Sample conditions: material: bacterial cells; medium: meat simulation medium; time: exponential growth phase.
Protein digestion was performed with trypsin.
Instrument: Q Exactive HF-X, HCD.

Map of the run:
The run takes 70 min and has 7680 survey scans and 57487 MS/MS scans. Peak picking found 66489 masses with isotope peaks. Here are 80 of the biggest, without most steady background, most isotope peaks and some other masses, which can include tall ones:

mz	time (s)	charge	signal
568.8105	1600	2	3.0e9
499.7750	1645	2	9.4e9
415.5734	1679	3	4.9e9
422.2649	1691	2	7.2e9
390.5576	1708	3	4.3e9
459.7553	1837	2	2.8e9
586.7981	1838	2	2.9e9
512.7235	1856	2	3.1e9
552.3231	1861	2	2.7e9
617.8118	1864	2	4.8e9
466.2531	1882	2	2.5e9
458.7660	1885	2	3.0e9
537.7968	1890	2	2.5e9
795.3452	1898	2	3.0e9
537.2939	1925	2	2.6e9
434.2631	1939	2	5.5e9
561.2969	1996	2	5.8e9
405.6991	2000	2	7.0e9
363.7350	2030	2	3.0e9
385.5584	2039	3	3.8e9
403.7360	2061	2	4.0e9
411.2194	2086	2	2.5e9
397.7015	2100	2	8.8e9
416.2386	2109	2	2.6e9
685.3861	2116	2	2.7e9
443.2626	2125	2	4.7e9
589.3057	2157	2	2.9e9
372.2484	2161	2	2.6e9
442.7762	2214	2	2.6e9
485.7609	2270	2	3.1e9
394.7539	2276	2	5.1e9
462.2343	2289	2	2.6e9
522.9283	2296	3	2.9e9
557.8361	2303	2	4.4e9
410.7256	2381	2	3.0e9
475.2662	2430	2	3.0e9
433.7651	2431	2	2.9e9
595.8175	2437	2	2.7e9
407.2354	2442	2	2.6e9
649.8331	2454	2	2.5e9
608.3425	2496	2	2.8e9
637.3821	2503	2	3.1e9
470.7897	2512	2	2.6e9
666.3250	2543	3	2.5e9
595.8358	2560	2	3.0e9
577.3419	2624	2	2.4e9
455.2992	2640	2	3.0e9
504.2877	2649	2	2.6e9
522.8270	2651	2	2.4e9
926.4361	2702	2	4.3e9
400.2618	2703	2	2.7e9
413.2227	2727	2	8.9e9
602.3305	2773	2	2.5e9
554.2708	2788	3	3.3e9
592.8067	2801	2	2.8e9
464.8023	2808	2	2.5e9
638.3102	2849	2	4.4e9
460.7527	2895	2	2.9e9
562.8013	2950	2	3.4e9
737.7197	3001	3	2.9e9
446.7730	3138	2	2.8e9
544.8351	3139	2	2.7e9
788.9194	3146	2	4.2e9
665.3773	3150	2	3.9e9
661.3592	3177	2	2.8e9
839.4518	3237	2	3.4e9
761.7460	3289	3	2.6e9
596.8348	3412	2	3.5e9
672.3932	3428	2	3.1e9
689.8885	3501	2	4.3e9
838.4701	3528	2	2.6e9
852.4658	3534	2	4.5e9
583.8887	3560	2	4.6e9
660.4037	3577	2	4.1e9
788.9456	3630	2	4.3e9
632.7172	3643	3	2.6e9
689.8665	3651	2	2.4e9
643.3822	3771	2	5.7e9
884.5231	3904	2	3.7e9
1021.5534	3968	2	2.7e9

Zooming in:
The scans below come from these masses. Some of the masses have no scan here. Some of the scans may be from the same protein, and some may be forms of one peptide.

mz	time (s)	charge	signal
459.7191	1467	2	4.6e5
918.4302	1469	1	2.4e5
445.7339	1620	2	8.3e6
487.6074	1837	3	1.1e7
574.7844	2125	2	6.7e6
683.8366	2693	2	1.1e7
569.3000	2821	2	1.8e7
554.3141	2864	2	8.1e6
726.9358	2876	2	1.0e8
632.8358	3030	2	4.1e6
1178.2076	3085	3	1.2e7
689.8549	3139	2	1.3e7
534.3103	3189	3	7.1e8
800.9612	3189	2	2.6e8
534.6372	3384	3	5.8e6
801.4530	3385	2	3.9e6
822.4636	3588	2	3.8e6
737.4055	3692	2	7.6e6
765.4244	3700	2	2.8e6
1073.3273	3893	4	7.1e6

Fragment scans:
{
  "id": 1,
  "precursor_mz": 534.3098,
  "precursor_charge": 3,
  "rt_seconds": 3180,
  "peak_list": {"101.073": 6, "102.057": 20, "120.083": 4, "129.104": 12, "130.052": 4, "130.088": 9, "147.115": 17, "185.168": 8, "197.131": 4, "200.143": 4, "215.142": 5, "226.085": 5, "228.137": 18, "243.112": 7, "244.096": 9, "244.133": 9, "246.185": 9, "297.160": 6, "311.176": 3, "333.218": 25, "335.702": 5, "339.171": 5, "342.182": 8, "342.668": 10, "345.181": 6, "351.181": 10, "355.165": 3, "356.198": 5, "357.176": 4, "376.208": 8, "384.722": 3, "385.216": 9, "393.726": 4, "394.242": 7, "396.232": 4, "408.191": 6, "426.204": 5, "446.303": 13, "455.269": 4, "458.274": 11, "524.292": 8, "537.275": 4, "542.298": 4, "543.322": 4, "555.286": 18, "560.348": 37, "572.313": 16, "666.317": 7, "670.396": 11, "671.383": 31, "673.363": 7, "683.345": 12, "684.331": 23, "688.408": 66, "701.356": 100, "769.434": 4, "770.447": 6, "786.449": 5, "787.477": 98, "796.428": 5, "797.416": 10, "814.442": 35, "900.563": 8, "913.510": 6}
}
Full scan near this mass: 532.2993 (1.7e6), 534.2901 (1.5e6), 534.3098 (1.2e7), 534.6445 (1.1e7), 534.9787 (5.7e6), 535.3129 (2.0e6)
Explained peaks:
y1 +K: 147.115
y2 +V: 246.185
y3 +S: 333.218
y4 +L: 446.303
y5 +N: 560.348
y6 +Q: 688.408
y7 +V: 787.477
y7++: 394.242
y8 +I: 900.563
b2 +KD: 244.133
b3 +T: 345.181
b5 +LN: 572.313
b6 +E: 701.356
b6++: 351.181
b7 +I: 814.442
b8 +V: 913.510
y1-H2O: 129.104
y1-NH3: 130.088
y4-NH3++: 215.142
y5-NH3: 543.322
y6-H2O: 670.396
y6-NH3: 671.383
y6-H2O++: 335.702
y7-NH3: 770.447
b5-NH3: 555.286
b6-H2O: 683.345
b6-NH3: 684.331
b6-NH3++: 342.668
b7-H2O: 796.428
b7-NH3: 797.416
a6: 673.363
a7: 786.449
internal-LN-CO: 200.143
internal-NE-H2O: 226.085
internal-LN: 228.137
internal-QN: 243.112
internal-NE: 244.096
internal-VQN: 342.182
internal-QNL: 356.198
internal-IVQN: 455.269
immonium Q: 101.073
immonium E: 102.057
Suggested sequence: KDTLNEIVQNLSVK, 0.99

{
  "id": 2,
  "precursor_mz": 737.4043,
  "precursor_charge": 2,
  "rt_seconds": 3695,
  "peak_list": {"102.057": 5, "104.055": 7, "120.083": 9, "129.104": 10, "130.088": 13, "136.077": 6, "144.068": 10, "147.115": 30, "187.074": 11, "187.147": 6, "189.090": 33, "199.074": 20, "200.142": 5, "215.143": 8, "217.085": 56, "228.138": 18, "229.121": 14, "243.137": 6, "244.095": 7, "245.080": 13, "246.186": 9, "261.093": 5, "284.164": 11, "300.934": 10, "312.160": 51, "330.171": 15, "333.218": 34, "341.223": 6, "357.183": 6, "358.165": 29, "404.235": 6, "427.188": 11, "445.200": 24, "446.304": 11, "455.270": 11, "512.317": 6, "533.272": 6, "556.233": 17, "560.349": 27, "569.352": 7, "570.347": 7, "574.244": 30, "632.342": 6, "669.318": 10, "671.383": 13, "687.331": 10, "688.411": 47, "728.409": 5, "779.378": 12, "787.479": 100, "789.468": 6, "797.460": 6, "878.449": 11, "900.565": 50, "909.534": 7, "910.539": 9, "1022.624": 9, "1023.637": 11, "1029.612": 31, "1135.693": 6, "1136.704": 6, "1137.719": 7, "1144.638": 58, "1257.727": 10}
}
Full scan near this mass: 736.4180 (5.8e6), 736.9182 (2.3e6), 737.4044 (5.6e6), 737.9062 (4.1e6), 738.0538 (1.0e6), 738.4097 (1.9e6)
Against scan 1, the neutral mass is about 127.11 Da lighter. Recurring here: scan 1's y1, y2, y3, y4, y5, y6, y7 and y8. Shifted by that mass: scan 1's b5 to 445.200 (b4 here), b6 to 574.244 (b5 here), b7 to 687.331 (b6 here).
Explained peaks:
y1 +K: 147.115
y2 +V: 246.186
y3 +S: 333.218
y4 +L: 446.304
y5 +N: 560.349
y6 +Q: 688.411
y7 +V: 787.479
y8 +I: 900.565
y9 +E: 1029.612
y10 +N[Deamidated]: 1144.638
y11 +L: 1257.727
b2 +DT: 217.085
b3 +L: 330.171
b4 +N[Deamidated]: 445.200
b5 +E: 574.244
b6 +I: 687.331
y1-H2O: 129.104
y1-NH3: 130.088
y6-NH3: 671.383
b2-H2O: 199.074
b3-H2O: 312.160
b4-H2O: 427.188
b5-H2O: 556.233
b6-H2O: 669.318
a2: 189.090
internal-TL-CO: 187.147
internal-VQ-CO: 200.142
internal-TL: 215.143
internal-VQ: 228.138
internal-LN[Deamidated]: 229.121
internal-EI: 243.137
internal-N[Deamidated]E: 245.080
internal-IVQ: 341.223
internal-LN[Deamidated]E: 358.165
internal-IVQN: 455.270
immonium E: 102.057
Suggested sequence: DTLN[Deamidated]EIVQNLSVK, 0.99

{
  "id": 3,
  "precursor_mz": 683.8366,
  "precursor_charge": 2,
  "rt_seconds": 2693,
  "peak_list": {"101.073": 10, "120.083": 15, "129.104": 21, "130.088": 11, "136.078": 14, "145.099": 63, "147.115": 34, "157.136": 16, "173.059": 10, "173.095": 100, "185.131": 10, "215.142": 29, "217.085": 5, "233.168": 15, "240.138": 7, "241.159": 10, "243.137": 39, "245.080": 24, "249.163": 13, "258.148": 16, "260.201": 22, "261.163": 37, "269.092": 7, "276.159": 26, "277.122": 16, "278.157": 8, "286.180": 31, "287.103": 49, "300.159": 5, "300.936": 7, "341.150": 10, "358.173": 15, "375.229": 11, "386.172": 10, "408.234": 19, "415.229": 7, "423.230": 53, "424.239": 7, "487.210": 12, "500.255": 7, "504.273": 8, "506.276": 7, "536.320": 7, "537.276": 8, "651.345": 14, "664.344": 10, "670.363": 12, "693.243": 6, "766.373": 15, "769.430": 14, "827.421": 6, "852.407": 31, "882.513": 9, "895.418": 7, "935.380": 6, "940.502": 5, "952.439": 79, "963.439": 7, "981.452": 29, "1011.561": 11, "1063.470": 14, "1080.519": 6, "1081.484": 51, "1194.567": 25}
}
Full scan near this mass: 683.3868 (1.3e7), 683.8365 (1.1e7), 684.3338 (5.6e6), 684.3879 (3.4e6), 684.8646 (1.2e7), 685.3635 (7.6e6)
Explained peaks:
y1 +K: 147.115
y2 +I: 260.201
y3 +D: 375.229
y4 +E: 504.273
y5 +F: 651.345
y6 +D: 766.373
y7 +E: 895.418
y8 +G: 952.439
y9 +E: 1081.484
y10 +L: 1194.567
b2 +TA: 173.095
b3 +L: 286.180
b4 +E: 415.229
y1-H2O: 129.104
y1-NH3: 130.088
y9-H2O: 1063.470
a2: 145.099
internal-AL-CO: 157.136
internal-AL: 185.131
internal-LE-CO: 215.142
internal-ED-CO: 217.085
internal-LE: 243.137
internal-ED: 245.080
internal-FE: 277.122
internal-LEG: 300.159
immonium F: 120.083
Suggested sequence: TALEGEDFEDIK, 0.90
Looks chimeric with: DGNVEGMSADIMK, charge 2, m/z 683.81; its peaks: b2 173.059, y2 278.157, b3 287.103, b4 386.172, y6 664.344, y8 852.407, y9 981.452, y10 1080.519

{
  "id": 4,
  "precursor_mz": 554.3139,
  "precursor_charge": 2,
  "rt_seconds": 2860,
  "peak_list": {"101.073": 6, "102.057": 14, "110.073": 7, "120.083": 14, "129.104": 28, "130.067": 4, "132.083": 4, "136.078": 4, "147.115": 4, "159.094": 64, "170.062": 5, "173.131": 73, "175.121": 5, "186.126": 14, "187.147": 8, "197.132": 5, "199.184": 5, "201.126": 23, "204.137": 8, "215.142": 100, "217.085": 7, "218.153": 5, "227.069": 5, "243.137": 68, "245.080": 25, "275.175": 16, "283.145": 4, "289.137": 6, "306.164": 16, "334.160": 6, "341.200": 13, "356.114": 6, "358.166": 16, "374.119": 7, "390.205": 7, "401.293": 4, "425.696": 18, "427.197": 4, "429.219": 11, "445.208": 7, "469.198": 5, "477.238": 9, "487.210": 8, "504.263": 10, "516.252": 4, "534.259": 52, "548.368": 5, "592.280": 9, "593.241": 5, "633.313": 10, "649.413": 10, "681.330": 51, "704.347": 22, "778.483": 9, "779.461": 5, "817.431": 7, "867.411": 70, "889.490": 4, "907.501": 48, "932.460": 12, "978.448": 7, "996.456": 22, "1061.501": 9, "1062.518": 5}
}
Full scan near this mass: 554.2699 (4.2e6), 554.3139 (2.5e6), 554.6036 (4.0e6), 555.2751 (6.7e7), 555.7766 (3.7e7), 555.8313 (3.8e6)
Explained peaks:
y1 +R: 175.121
y3 +II: 401.293
y4 +F: 548.368
y5 +T: 649.413
y7 +EE: 907.501
b2 +TV: 201.126
y7-H2O: 889.490
a2: 173.131
immonium E: 102.057
immonium F: 120.083
Suggested sequence: TVEETFIIR, 0.95
Looks chimeric with: IEDELEDLAEYHGK, charge 3, m/z 554.27; its peaks: y1 147.115, y2 204.137, b2 243.137, y3 341.200, b3 358.166, b4 487.210, y4 504.263, y6 704.347, y7 817.431, y8 932.460, y9 1061.501

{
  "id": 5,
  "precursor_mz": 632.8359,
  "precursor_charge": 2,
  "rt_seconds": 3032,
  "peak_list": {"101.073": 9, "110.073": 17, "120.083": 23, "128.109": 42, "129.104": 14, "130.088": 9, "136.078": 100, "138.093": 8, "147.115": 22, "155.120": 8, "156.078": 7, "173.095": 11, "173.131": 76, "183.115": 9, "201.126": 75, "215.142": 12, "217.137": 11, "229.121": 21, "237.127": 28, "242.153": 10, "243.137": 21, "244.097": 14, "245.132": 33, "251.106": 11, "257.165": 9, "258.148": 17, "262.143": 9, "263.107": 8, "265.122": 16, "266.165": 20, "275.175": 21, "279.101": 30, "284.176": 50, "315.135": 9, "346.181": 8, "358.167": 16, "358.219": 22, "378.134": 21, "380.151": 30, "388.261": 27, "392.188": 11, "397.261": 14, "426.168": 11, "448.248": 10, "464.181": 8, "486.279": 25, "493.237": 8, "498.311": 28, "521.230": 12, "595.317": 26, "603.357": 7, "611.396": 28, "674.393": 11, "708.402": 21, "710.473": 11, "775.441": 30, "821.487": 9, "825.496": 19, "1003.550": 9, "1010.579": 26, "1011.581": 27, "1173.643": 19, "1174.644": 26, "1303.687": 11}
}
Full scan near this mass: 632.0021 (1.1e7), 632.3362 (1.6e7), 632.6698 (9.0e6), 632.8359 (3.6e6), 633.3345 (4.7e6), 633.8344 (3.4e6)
Explained peaks:
y1 +K: 147.115
y2 +D: 262.143
y4 +SV: 448.248
y5 +F: 595.317
y6 +I: 708.402
y7 +L: 821.487
y1-H2O: 129.104
y1-NH3: 130.088
b4-H2O: 426.168
a2: 173.095
immonium Q: 101.073
immonium F: 120.083
Suggested sequence: EADQLIFSVDK, 0.90

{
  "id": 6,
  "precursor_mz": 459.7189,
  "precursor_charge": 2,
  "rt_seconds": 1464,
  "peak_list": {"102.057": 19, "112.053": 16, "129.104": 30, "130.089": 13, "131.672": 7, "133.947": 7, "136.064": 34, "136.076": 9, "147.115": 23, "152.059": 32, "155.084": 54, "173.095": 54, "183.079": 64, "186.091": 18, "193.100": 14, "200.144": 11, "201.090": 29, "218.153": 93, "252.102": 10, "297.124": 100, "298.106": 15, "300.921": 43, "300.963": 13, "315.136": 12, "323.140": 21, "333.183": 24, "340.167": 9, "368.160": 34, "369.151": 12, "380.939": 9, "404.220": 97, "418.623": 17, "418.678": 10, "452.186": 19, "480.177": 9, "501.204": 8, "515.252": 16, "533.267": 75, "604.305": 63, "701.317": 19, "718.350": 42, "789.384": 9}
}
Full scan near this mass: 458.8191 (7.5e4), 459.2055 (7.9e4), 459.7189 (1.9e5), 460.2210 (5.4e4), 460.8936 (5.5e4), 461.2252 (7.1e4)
Explained peaks:
y1 +K: 147.115
y2 +A: 218.153
y3 +D: 333.183
y4 +A: 404.220
y5 +E: 533.267
y6 +A: 604.305
y7 +N: 718.350
y8 +A: 789.384
b2 +EA: 201.090
b3 +N: 315.136
y1-H2O: 129.104
y1-NH3: 130.089
y2-H2O: 200.144
y5-H2O: 515.252
y7-NH3: 701.317
b2-H2O: 183.079
b3-H2O: 297.124
b3-NH3: 298.106
b4-H2O: 368.160
b4-NH3: 369.151
a1: 102.057
a2: 173.095
internal-AN: 186.091
Suggested sequence: EANAEADAK, 0.99

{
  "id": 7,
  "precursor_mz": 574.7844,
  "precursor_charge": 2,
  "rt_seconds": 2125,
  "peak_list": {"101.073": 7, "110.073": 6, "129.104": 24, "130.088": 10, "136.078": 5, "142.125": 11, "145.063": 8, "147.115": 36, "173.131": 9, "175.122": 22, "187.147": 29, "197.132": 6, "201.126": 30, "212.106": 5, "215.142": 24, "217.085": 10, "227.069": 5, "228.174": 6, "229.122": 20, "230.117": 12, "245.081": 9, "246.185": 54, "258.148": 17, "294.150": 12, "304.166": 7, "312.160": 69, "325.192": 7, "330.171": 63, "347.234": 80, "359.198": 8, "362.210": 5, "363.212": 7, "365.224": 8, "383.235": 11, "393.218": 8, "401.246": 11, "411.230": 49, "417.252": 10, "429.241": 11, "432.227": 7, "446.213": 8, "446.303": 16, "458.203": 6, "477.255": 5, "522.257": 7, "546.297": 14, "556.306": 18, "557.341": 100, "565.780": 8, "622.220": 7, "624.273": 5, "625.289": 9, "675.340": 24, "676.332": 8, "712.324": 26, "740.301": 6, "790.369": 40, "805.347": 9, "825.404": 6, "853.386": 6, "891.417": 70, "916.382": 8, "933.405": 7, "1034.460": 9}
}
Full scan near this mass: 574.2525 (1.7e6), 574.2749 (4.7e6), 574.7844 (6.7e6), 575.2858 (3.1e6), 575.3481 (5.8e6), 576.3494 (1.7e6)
Explained peaks:
y1 +R: 175.122
y2 +E: 304.166
y3 +I: 417.252
y4 +E: 546.297
y5 +E: 675.340
y6 +D: 790.369
y7 +T: 891.417
y7++: 446.213
b2 +SG: 145.063
b3 +L: 258.148
b4 +T: 359.198
y9-H2O++: 522.257
precursor-H2O++: 565.780
internal-LTD-H2O: 312.160
internal-LTD: 330.171
Suggested sequence: SGLTDEEIER, 0.99

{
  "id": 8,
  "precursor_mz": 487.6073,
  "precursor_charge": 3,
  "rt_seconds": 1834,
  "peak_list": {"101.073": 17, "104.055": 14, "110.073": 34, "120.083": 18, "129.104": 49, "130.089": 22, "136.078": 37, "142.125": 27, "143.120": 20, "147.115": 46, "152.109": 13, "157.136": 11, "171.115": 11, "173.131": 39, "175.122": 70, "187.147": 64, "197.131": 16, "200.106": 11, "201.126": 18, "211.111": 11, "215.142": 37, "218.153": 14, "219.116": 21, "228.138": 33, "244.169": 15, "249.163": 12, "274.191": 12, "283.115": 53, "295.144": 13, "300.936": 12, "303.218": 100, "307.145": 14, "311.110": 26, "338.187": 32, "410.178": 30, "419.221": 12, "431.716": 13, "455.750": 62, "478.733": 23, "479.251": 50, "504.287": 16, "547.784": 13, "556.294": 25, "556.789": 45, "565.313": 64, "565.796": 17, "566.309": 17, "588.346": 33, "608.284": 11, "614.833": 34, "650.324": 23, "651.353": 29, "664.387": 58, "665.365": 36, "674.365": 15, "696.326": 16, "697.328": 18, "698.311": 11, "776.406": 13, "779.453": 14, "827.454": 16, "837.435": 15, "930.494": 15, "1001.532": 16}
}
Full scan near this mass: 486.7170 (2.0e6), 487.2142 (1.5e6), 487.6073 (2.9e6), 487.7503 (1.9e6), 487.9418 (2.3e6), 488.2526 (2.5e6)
Explained peaks:
y1 +K: 147.115
y7: 837.435
y7++: 419.221
y12++: 674.365
b9: 1001.532
y1-NH3: 130.089
y12-H2O++: 665.365
immonium Y: 136.078
Suggested sequence: LPSVNIDYVEAIK, 0.45

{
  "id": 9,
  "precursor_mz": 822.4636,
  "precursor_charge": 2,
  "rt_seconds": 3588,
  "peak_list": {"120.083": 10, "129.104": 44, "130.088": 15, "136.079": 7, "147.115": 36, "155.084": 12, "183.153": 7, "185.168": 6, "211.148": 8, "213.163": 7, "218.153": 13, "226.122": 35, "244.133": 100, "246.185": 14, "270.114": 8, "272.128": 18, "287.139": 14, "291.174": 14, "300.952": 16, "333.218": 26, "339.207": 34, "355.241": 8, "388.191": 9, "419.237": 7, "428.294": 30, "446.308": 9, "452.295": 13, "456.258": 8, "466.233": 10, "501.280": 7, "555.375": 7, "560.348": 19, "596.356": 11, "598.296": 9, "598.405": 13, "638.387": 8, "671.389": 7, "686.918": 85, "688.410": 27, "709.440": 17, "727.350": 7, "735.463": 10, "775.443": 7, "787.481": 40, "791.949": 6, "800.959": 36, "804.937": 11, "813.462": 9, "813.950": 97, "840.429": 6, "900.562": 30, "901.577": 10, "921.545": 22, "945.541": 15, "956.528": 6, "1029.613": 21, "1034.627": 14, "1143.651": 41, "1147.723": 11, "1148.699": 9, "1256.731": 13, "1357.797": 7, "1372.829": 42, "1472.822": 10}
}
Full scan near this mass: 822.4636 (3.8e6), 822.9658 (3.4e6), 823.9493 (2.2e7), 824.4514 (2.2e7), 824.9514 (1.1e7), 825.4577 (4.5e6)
Compared with scan 1, the neutral mass is about 43.01 Da heavier. Recurring here: that scan's y1, y2, y3, y4, y5, y6, y7 and y8. Moved by the same mass: scan 1's b2 to 287.139, b3 to 388.191, b8 to 956.528.
Explained peaks:
y1 +K: 147.115
y2 +V: 246.185
y3 +S: 333.218
y4 +L: 446.308
y5 +N: 560.348
y6 +Q: 688.410
y7 +V: 787.481
y8 +I: 900.562
y9 +E: 1029.613
y10 +N: 1143.651
y11 +L: 1256.731
y12 +T: 1357.797
y13 +D: 1472.822
b2 +[Carbamyl]-KD: 287.139
b3 +T: 388.191
b4 +L: 501.280
b8: 956.528
y1-H2O: 129.104
y1-NH3: 130.088
y4-H2O: 428.294
y6-NH3: 671.389
b2-NH3: 270.114
b5-NH3: 598.296
b7-NH3: 840.429
precursor-H2O++: 813.462
precursor-NH3++: 813.950
Suggested sequence: [Carbamyl]-KDTLNEIVQNLSVK, 0.90

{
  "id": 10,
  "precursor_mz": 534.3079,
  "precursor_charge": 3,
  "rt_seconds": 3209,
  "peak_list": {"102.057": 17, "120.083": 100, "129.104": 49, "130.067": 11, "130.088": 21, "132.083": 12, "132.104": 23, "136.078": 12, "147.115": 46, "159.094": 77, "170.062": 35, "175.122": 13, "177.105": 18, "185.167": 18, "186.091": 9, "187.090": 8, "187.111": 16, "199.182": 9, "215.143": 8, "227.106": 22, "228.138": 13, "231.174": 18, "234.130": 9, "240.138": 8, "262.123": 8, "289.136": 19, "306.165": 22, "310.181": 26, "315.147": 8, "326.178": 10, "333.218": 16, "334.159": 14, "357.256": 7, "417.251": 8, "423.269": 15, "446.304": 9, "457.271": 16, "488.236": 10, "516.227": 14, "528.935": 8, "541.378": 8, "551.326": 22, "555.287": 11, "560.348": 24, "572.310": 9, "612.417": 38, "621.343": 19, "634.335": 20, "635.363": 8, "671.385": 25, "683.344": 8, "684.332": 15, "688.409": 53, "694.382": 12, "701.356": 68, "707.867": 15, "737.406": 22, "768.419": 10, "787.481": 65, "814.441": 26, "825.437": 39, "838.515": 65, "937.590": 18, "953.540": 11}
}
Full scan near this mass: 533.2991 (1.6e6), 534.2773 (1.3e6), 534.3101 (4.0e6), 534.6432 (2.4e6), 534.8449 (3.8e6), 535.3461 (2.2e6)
Same precursor as scan 1 and at about the same time. Recurring here: scan 1's b6, b7, y1, y3, y4, y5, y6 and y7.
Explained peaks:
y1 +K: 147.115
y3 +SV: 333.218
y4 +L: 446.304
y5 +N: 560.348
y6 +Q: 688.409
y7 +V: 787.481
b5: 572.310
b6 +E: 701.356
b7 +I: 814.441
y1-H2O: 129.104
y1-NH3: 130.088
y4-NH3++: 215.143
y6-NH3: 671.385
b2-NH3: 227.106
b5-NH3: 555.287
b6-H2O: 683.344
b6-NH3: 684.332
immonium E: 102.057
Suggested sequence: KDTLNEIVQNLSVK, 0.99

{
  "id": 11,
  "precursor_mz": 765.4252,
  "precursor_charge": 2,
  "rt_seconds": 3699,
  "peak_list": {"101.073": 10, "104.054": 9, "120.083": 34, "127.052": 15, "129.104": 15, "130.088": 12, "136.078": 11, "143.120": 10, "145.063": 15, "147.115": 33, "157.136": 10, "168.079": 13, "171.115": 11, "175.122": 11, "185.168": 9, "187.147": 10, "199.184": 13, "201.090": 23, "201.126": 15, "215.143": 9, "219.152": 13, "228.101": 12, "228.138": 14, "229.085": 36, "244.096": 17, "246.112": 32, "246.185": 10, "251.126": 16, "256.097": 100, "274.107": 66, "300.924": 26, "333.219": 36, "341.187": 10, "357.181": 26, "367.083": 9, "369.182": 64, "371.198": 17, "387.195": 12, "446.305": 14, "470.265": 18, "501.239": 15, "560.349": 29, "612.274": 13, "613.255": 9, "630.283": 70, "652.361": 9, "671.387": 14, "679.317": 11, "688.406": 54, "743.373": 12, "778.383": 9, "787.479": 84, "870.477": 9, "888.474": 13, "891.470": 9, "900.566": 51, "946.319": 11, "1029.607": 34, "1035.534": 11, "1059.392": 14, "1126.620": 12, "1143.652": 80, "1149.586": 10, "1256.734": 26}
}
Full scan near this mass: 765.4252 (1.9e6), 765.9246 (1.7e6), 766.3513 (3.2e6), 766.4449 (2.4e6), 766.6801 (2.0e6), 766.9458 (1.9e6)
Relative to scan 2, the neutral mass is about 56.04 Da heavier. The peaks in common include that scan's y2, y3, y4, y5, y6, y7, y8 and y9. Shifted by that mass: scan 2's b4 to 501.239, b5 to 630.283, b6 to 743.373.
Explained peaks:
y1 +K: 147.115
y2 +V: 246.185
y3 +S: 333.219
y4 +L: 446.305
y5 +N: 560.349
y6 +Q: 688.406
y7 +V: 787.479
y8 +I: 900.566
y9 +E: 1029.607
y10 +N: 1143.652
y11 +L: 1256.734
b2 +[Carbamidomethyl]-DT: 274.107
b3 +L: 387.195
b4 +N: 501.239
b5 +E: 630.283
b6 +I: 743.373
y1-H2O: 129.104
y1-NH3: 130.088
y6-NH3: 671.387
y10-NH3: 1126.620
b2-H2O: 256.097
b3-H2O: 369.182
b5-H2O: 612.274
b5-NH3: 613.255
a1: 145.063
a2: 246.112
internal-TL-CO: 187.147
internal-LS: 201.126
internal-TL: 215.143
internal-LN: 228.138
internal-NE: 244.096
internal-LNE: 357.181
internal-LNEI: 470.265
immonium Q: 101.073
Suggested sequence: [Carbamidomethyl]-DTLNEIVQNLSVK, 0.70

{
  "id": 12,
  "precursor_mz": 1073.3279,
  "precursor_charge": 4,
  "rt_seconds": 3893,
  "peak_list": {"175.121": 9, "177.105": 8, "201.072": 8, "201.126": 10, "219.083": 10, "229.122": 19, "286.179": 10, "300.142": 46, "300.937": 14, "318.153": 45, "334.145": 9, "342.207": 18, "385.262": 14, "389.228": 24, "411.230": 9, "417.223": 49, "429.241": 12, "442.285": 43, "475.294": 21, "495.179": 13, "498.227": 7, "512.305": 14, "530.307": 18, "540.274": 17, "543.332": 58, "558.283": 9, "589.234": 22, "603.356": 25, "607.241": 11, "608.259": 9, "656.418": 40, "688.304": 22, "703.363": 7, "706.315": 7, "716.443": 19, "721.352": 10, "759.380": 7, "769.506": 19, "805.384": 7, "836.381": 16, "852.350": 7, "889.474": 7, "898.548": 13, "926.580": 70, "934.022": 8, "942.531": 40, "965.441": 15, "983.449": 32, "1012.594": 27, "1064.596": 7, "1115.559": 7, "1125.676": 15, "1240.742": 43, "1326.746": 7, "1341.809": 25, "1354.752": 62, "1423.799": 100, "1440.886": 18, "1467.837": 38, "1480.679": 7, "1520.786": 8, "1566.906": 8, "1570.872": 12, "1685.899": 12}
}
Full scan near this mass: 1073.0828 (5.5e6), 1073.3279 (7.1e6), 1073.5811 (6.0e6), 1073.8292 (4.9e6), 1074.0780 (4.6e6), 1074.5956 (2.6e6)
Explained peaks: nothing assigned
Suggested sequence: unassigned

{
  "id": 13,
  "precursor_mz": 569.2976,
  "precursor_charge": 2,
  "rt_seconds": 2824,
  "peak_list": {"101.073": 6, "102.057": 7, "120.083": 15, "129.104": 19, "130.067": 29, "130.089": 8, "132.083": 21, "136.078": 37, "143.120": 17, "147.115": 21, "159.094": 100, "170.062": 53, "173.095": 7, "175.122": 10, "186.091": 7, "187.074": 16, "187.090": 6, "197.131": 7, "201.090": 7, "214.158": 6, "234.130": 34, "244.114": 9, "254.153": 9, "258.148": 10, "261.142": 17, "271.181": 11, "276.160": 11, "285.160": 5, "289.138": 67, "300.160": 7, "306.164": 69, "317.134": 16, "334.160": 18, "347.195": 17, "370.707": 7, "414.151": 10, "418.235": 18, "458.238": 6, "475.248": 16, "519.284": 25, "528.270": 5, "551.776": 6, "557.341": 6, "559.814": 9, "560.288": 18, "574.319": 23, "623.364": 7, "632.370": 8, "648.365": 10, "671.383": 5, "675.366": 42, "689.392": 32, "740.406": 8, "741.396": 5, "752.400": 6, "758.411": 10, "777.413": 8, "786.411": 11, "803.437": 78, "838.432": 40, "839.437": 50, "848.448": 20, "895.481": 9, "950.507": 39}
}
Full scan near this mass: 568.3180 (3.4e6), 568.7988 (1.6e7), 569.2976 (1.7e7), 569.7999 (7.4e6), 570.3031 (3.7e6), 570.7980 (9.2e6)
Explained peaks:
y1 +R: 175.122
y3 +NW: 475.248
y4 +V: 574.319
y5 +T: 675.366
y6 +Y: 838.432
b2 +EG: 187.074
b3 +I: 300.160
a1: 102.057
precursor-H2O++: 560.288
immonium Y: 136.078
immonium W: 159.094
Suggested sequence: EGIYTVNWR, 0.95
Looks chimeric with: WFNGLTAAEK, charge 2, m/z 568.80; its peaks: y1 147.115, y2 276.160, b2 334.160, y3 347.195, y4 418.235, y5 519.284, y6 632.370, y7 689.392, y8 803.437, y9 950.507

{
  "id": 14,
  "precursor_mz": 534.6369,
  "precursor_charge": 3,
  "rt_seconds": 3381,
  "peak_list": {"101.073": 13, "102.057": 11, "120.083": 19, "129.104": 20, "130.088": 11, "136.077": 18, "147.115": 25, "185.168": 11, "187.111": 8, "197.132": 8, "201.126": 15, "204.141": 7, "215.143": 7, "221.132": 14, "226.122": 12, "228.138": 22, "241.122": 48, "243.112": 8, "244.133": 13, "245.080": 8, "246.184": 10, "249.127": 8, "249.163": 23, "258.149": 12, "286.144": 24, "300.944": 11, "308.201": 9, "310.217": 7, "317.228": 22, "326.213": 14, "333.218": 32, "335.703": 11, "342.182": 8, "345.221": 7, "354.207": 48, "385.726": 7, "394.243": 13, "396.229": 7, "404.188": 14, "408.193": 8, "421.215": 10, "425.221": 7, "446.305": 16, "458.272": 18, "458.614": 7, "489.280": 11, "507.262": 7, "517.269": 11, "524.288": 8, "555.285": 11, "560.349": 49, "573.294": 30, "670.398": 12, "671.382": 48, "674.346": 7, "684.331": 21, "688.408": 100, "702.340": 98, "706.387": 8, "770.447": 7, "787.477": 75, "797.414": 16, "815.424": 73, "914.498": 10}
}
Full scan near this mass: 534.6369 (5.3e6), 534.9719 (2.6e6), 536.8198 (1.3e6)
Compared with scan 1, the neutral mass is about 0.98 Da heavier. Shared peaks include that scan's y1, y2, y3, y4, y5, y6, y7 and y7++. Shifted by that mass: that scan's b5 to 573.294, b6 to 702.340, b7 to 815.424, b8 to 914.498.
Explained peaks:
y1 +K: 147.115
y2 +V: 246.184
y3 +S: 333.218
y4 +L: 446.305
y5 +N: 560.349
y6 +Q: 688.408
y7 +V: 787.477
y7++: 394.243
b2 +KD: 244.133
b4 +TL: 458.272
b5 +N[Deamidated]: 573.294
b6 +E: 702.340
b7 +I: 815.424
b8 +V: 914.498
y1-H2O: 129.104
y1-NH3: 130.088
y4-NH3++: 215.143
y6-H2O: 670.398
y6-NH3: 671.382
y6-H2O++: 335.703
y7-NH3: 770.447
y7-NH3++: 385.726
b2-H2O: 226.122
b5-H2O: 555.285
b6-H2O: 684.331
b7-H2O: 797.414
a6: 674.346
internal-SV: 187.111
internal-LS: 201.126
internal-VQ: 228.138
internal-QN: 243.112
internal-N[Deamidated]E: 245.080
internal-VQN: 342.182
immonium Q: 101.073
immonium E: 102.057
Suggested sequence: KDTLN[Deamidated]EIVQNLSVK, 0.99

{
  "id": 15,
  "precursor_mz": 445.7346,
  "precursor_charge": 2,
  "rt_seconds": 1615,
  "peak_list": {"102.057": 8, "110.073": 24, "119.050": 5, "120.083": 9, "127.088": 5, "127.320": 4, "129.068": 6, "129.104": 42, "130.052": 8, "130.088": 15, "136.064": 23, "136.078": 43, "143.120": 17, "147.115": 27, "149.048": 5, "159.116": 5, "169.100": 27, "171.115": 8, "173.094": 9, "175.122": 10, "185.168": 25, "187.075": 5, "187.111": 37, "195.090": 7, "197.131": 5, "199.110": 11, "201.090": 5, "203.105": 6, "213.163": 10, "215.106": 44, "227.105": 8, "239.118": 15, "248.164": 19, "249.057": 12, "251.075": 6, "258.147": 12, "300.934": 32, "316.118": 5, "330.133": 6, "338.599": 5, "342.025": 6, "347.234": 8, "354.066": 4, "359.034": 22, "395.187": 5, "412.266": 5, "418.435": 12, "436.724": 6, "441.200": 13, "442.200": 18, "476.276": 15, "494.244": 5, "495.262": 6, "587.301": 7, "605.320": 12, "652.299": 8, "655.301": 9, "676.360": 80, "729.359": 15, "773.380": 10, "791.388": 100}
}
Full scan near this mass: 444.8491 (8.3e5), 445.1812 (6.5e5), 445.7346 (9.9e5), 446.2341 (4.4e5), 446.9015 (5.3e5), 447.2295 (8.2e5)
Explained peaks:
y1 +K: 147.115
y2 +T: 248.164
y3 +V: 347.234
y4 +E: 476.276
y5 +E: 605.320
y6 +A: 676.360
y7 +D: 791.388
b2 +VD: 215.106
y1-H2O: 129.104
y1-NH3: 130.088
y7-H2O: 773.380
a2: 187.111
a3: 258.147
precursor-H2O++: 436.724
internal-AE-CO: 173.094
internal-DA: 187.075
internal-AE: 201.090
internal-DAE: 316.118
internal-AEE: 330.133
immonium E: 102.057
Suggested sequence: VDAEEVTK, 0.99

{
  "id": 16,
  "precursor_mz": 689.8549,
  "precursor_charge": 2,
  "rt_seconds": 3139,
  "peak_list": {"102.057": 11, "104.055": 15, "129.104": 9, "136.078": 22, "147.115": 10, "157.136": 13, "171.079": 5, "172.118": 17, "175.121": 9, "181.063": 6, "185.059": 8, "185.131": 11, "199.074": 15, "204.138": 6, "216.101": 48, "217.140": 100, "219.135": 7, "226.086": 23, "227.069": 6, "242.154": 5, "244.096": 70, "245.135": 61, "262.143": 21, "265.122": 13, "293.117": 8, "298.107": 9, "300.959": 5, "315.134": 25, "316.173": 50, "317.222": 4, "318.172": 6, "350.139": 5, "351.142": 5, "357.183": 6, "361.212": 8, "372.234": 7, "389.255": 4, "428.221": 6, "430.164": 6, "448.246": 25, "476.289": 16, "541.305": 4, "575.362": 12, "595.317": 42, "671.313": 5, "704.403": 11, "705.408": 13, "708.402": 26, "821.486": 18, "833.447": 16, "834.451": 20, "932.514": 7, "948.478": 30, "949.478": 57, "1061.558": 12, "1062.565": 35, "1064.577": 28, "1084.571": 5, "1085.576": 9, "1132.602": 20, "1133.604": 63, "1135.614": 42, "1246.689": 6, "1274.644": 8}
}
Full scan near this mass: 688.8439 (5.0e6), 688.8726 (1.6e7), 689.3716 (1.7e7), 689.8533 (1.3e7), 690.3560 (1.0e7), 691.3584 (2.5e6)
Compared with scan 5, the neutral mass is about 114.04 Da heavier. Shared peaks include scan 5's y1, y2, y4, y5, y6 and y7.
Explained peaks:
y1 +K: 147.115
y2 +D: 262.143
y3 +V: 361.212
y4 +S: 448.246
y5 +F: 595.317
y6 +I: 708.402
y7 +L: 821.486
y9 +DQ: 1064.577
y10 +A: 1135.614
b2 +NE: 244.096
b3 +A: 315.134
b4 +D: 430.164
b6 +QL: 671.313
y1-H2O: 129.104
y8-NH3: 932.514
b2-H2O: 226.086
b2-NH3: 227.069
b3-NH3: 298.107
a2: 216.101
internal-DQL: 357.183
internal-ADQL: 428.221
immonium E: 102.057
Suggested sequence: NEADQLIFSVDK, 0.99
Looks chimeric with: MLALDEEVSTLR, charge 2, m/z 688.87; its peaks: y1 175.121, b2 245.135, b3 316.173, y3 389.255, y4 476.289, y5 575.362, y6 704.403, y7 833.447, y8 948.478, y9 1061.558, y10 1132.602

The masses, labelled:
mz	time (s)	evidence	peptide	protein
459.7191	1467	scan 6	EANAEADAK	dnaK
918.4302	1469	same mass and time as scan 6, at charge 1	EANAEADAK	dnaK
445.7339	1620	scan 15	VDAEEVTK	dnaK
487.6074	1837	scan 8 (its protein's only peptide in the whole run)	LPSVNIDYVEAIK (only a guess)	ccpA, if the peptide is right (rests on one peptide)
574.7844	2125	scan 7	SGLTDEEIER	dnaK
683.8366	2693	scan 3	TALEGEDFEDIK	dnaK
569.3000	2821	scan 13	EGIYTVNWR	Copper resistance protein CopC (A0A1D2LUU7)
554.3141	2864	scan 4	TVEETFIIR	Copper resistance protein CopC (A0A1D2LUU7)
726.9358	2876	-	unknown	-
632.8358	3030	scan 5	EADQLIFSVDK	dnaK
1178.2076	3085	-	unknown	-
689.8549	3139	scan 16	NEADQLIFSVDK	dnaK
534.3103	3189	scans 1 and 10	KDTLNEIVQNLSVK	dnaK
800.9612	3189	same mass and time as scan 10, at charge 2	KDTLNEIVQNLSVK	dnaK
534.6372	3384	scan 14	KDTLN[Deamidated]EIVQNLSVK	dnaK
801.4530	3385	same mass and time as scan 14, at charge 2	KDTLN[Deamidated]EIVQNLSVK	dnaK
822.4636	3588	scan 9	[Carbamyl]-KDTLNEIVQNLSVK	dnaK
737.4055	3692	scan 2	DTLN[Deamidated]EIVQNLSVK	dnaK
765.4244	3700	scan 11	[Carbamidomethyl]-DTLNEIVQNLSVK (uncertain)	dnaK, if the peptide is right
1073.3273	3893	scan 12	unknown	-

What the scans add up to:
- Scans 1, 2, 3, 5, 6, 7, 9, 10, 14, 15 and 16: 8 peptides of Chaperone protein DnaK (dnaK, A0A1D2KP24). These scans cover residues 475-484, 490-498, 507-518, 527-534, 544-555 and 558-571 of its 612 residues. Scan 11 may belong here too.
- Scans 4 and 13: 2 peptides of Copper resistance protein CopC (CNY62_04040, A0A1D2LUU7). These scans cover residues 106-114 and 543-551 of its 554 residues.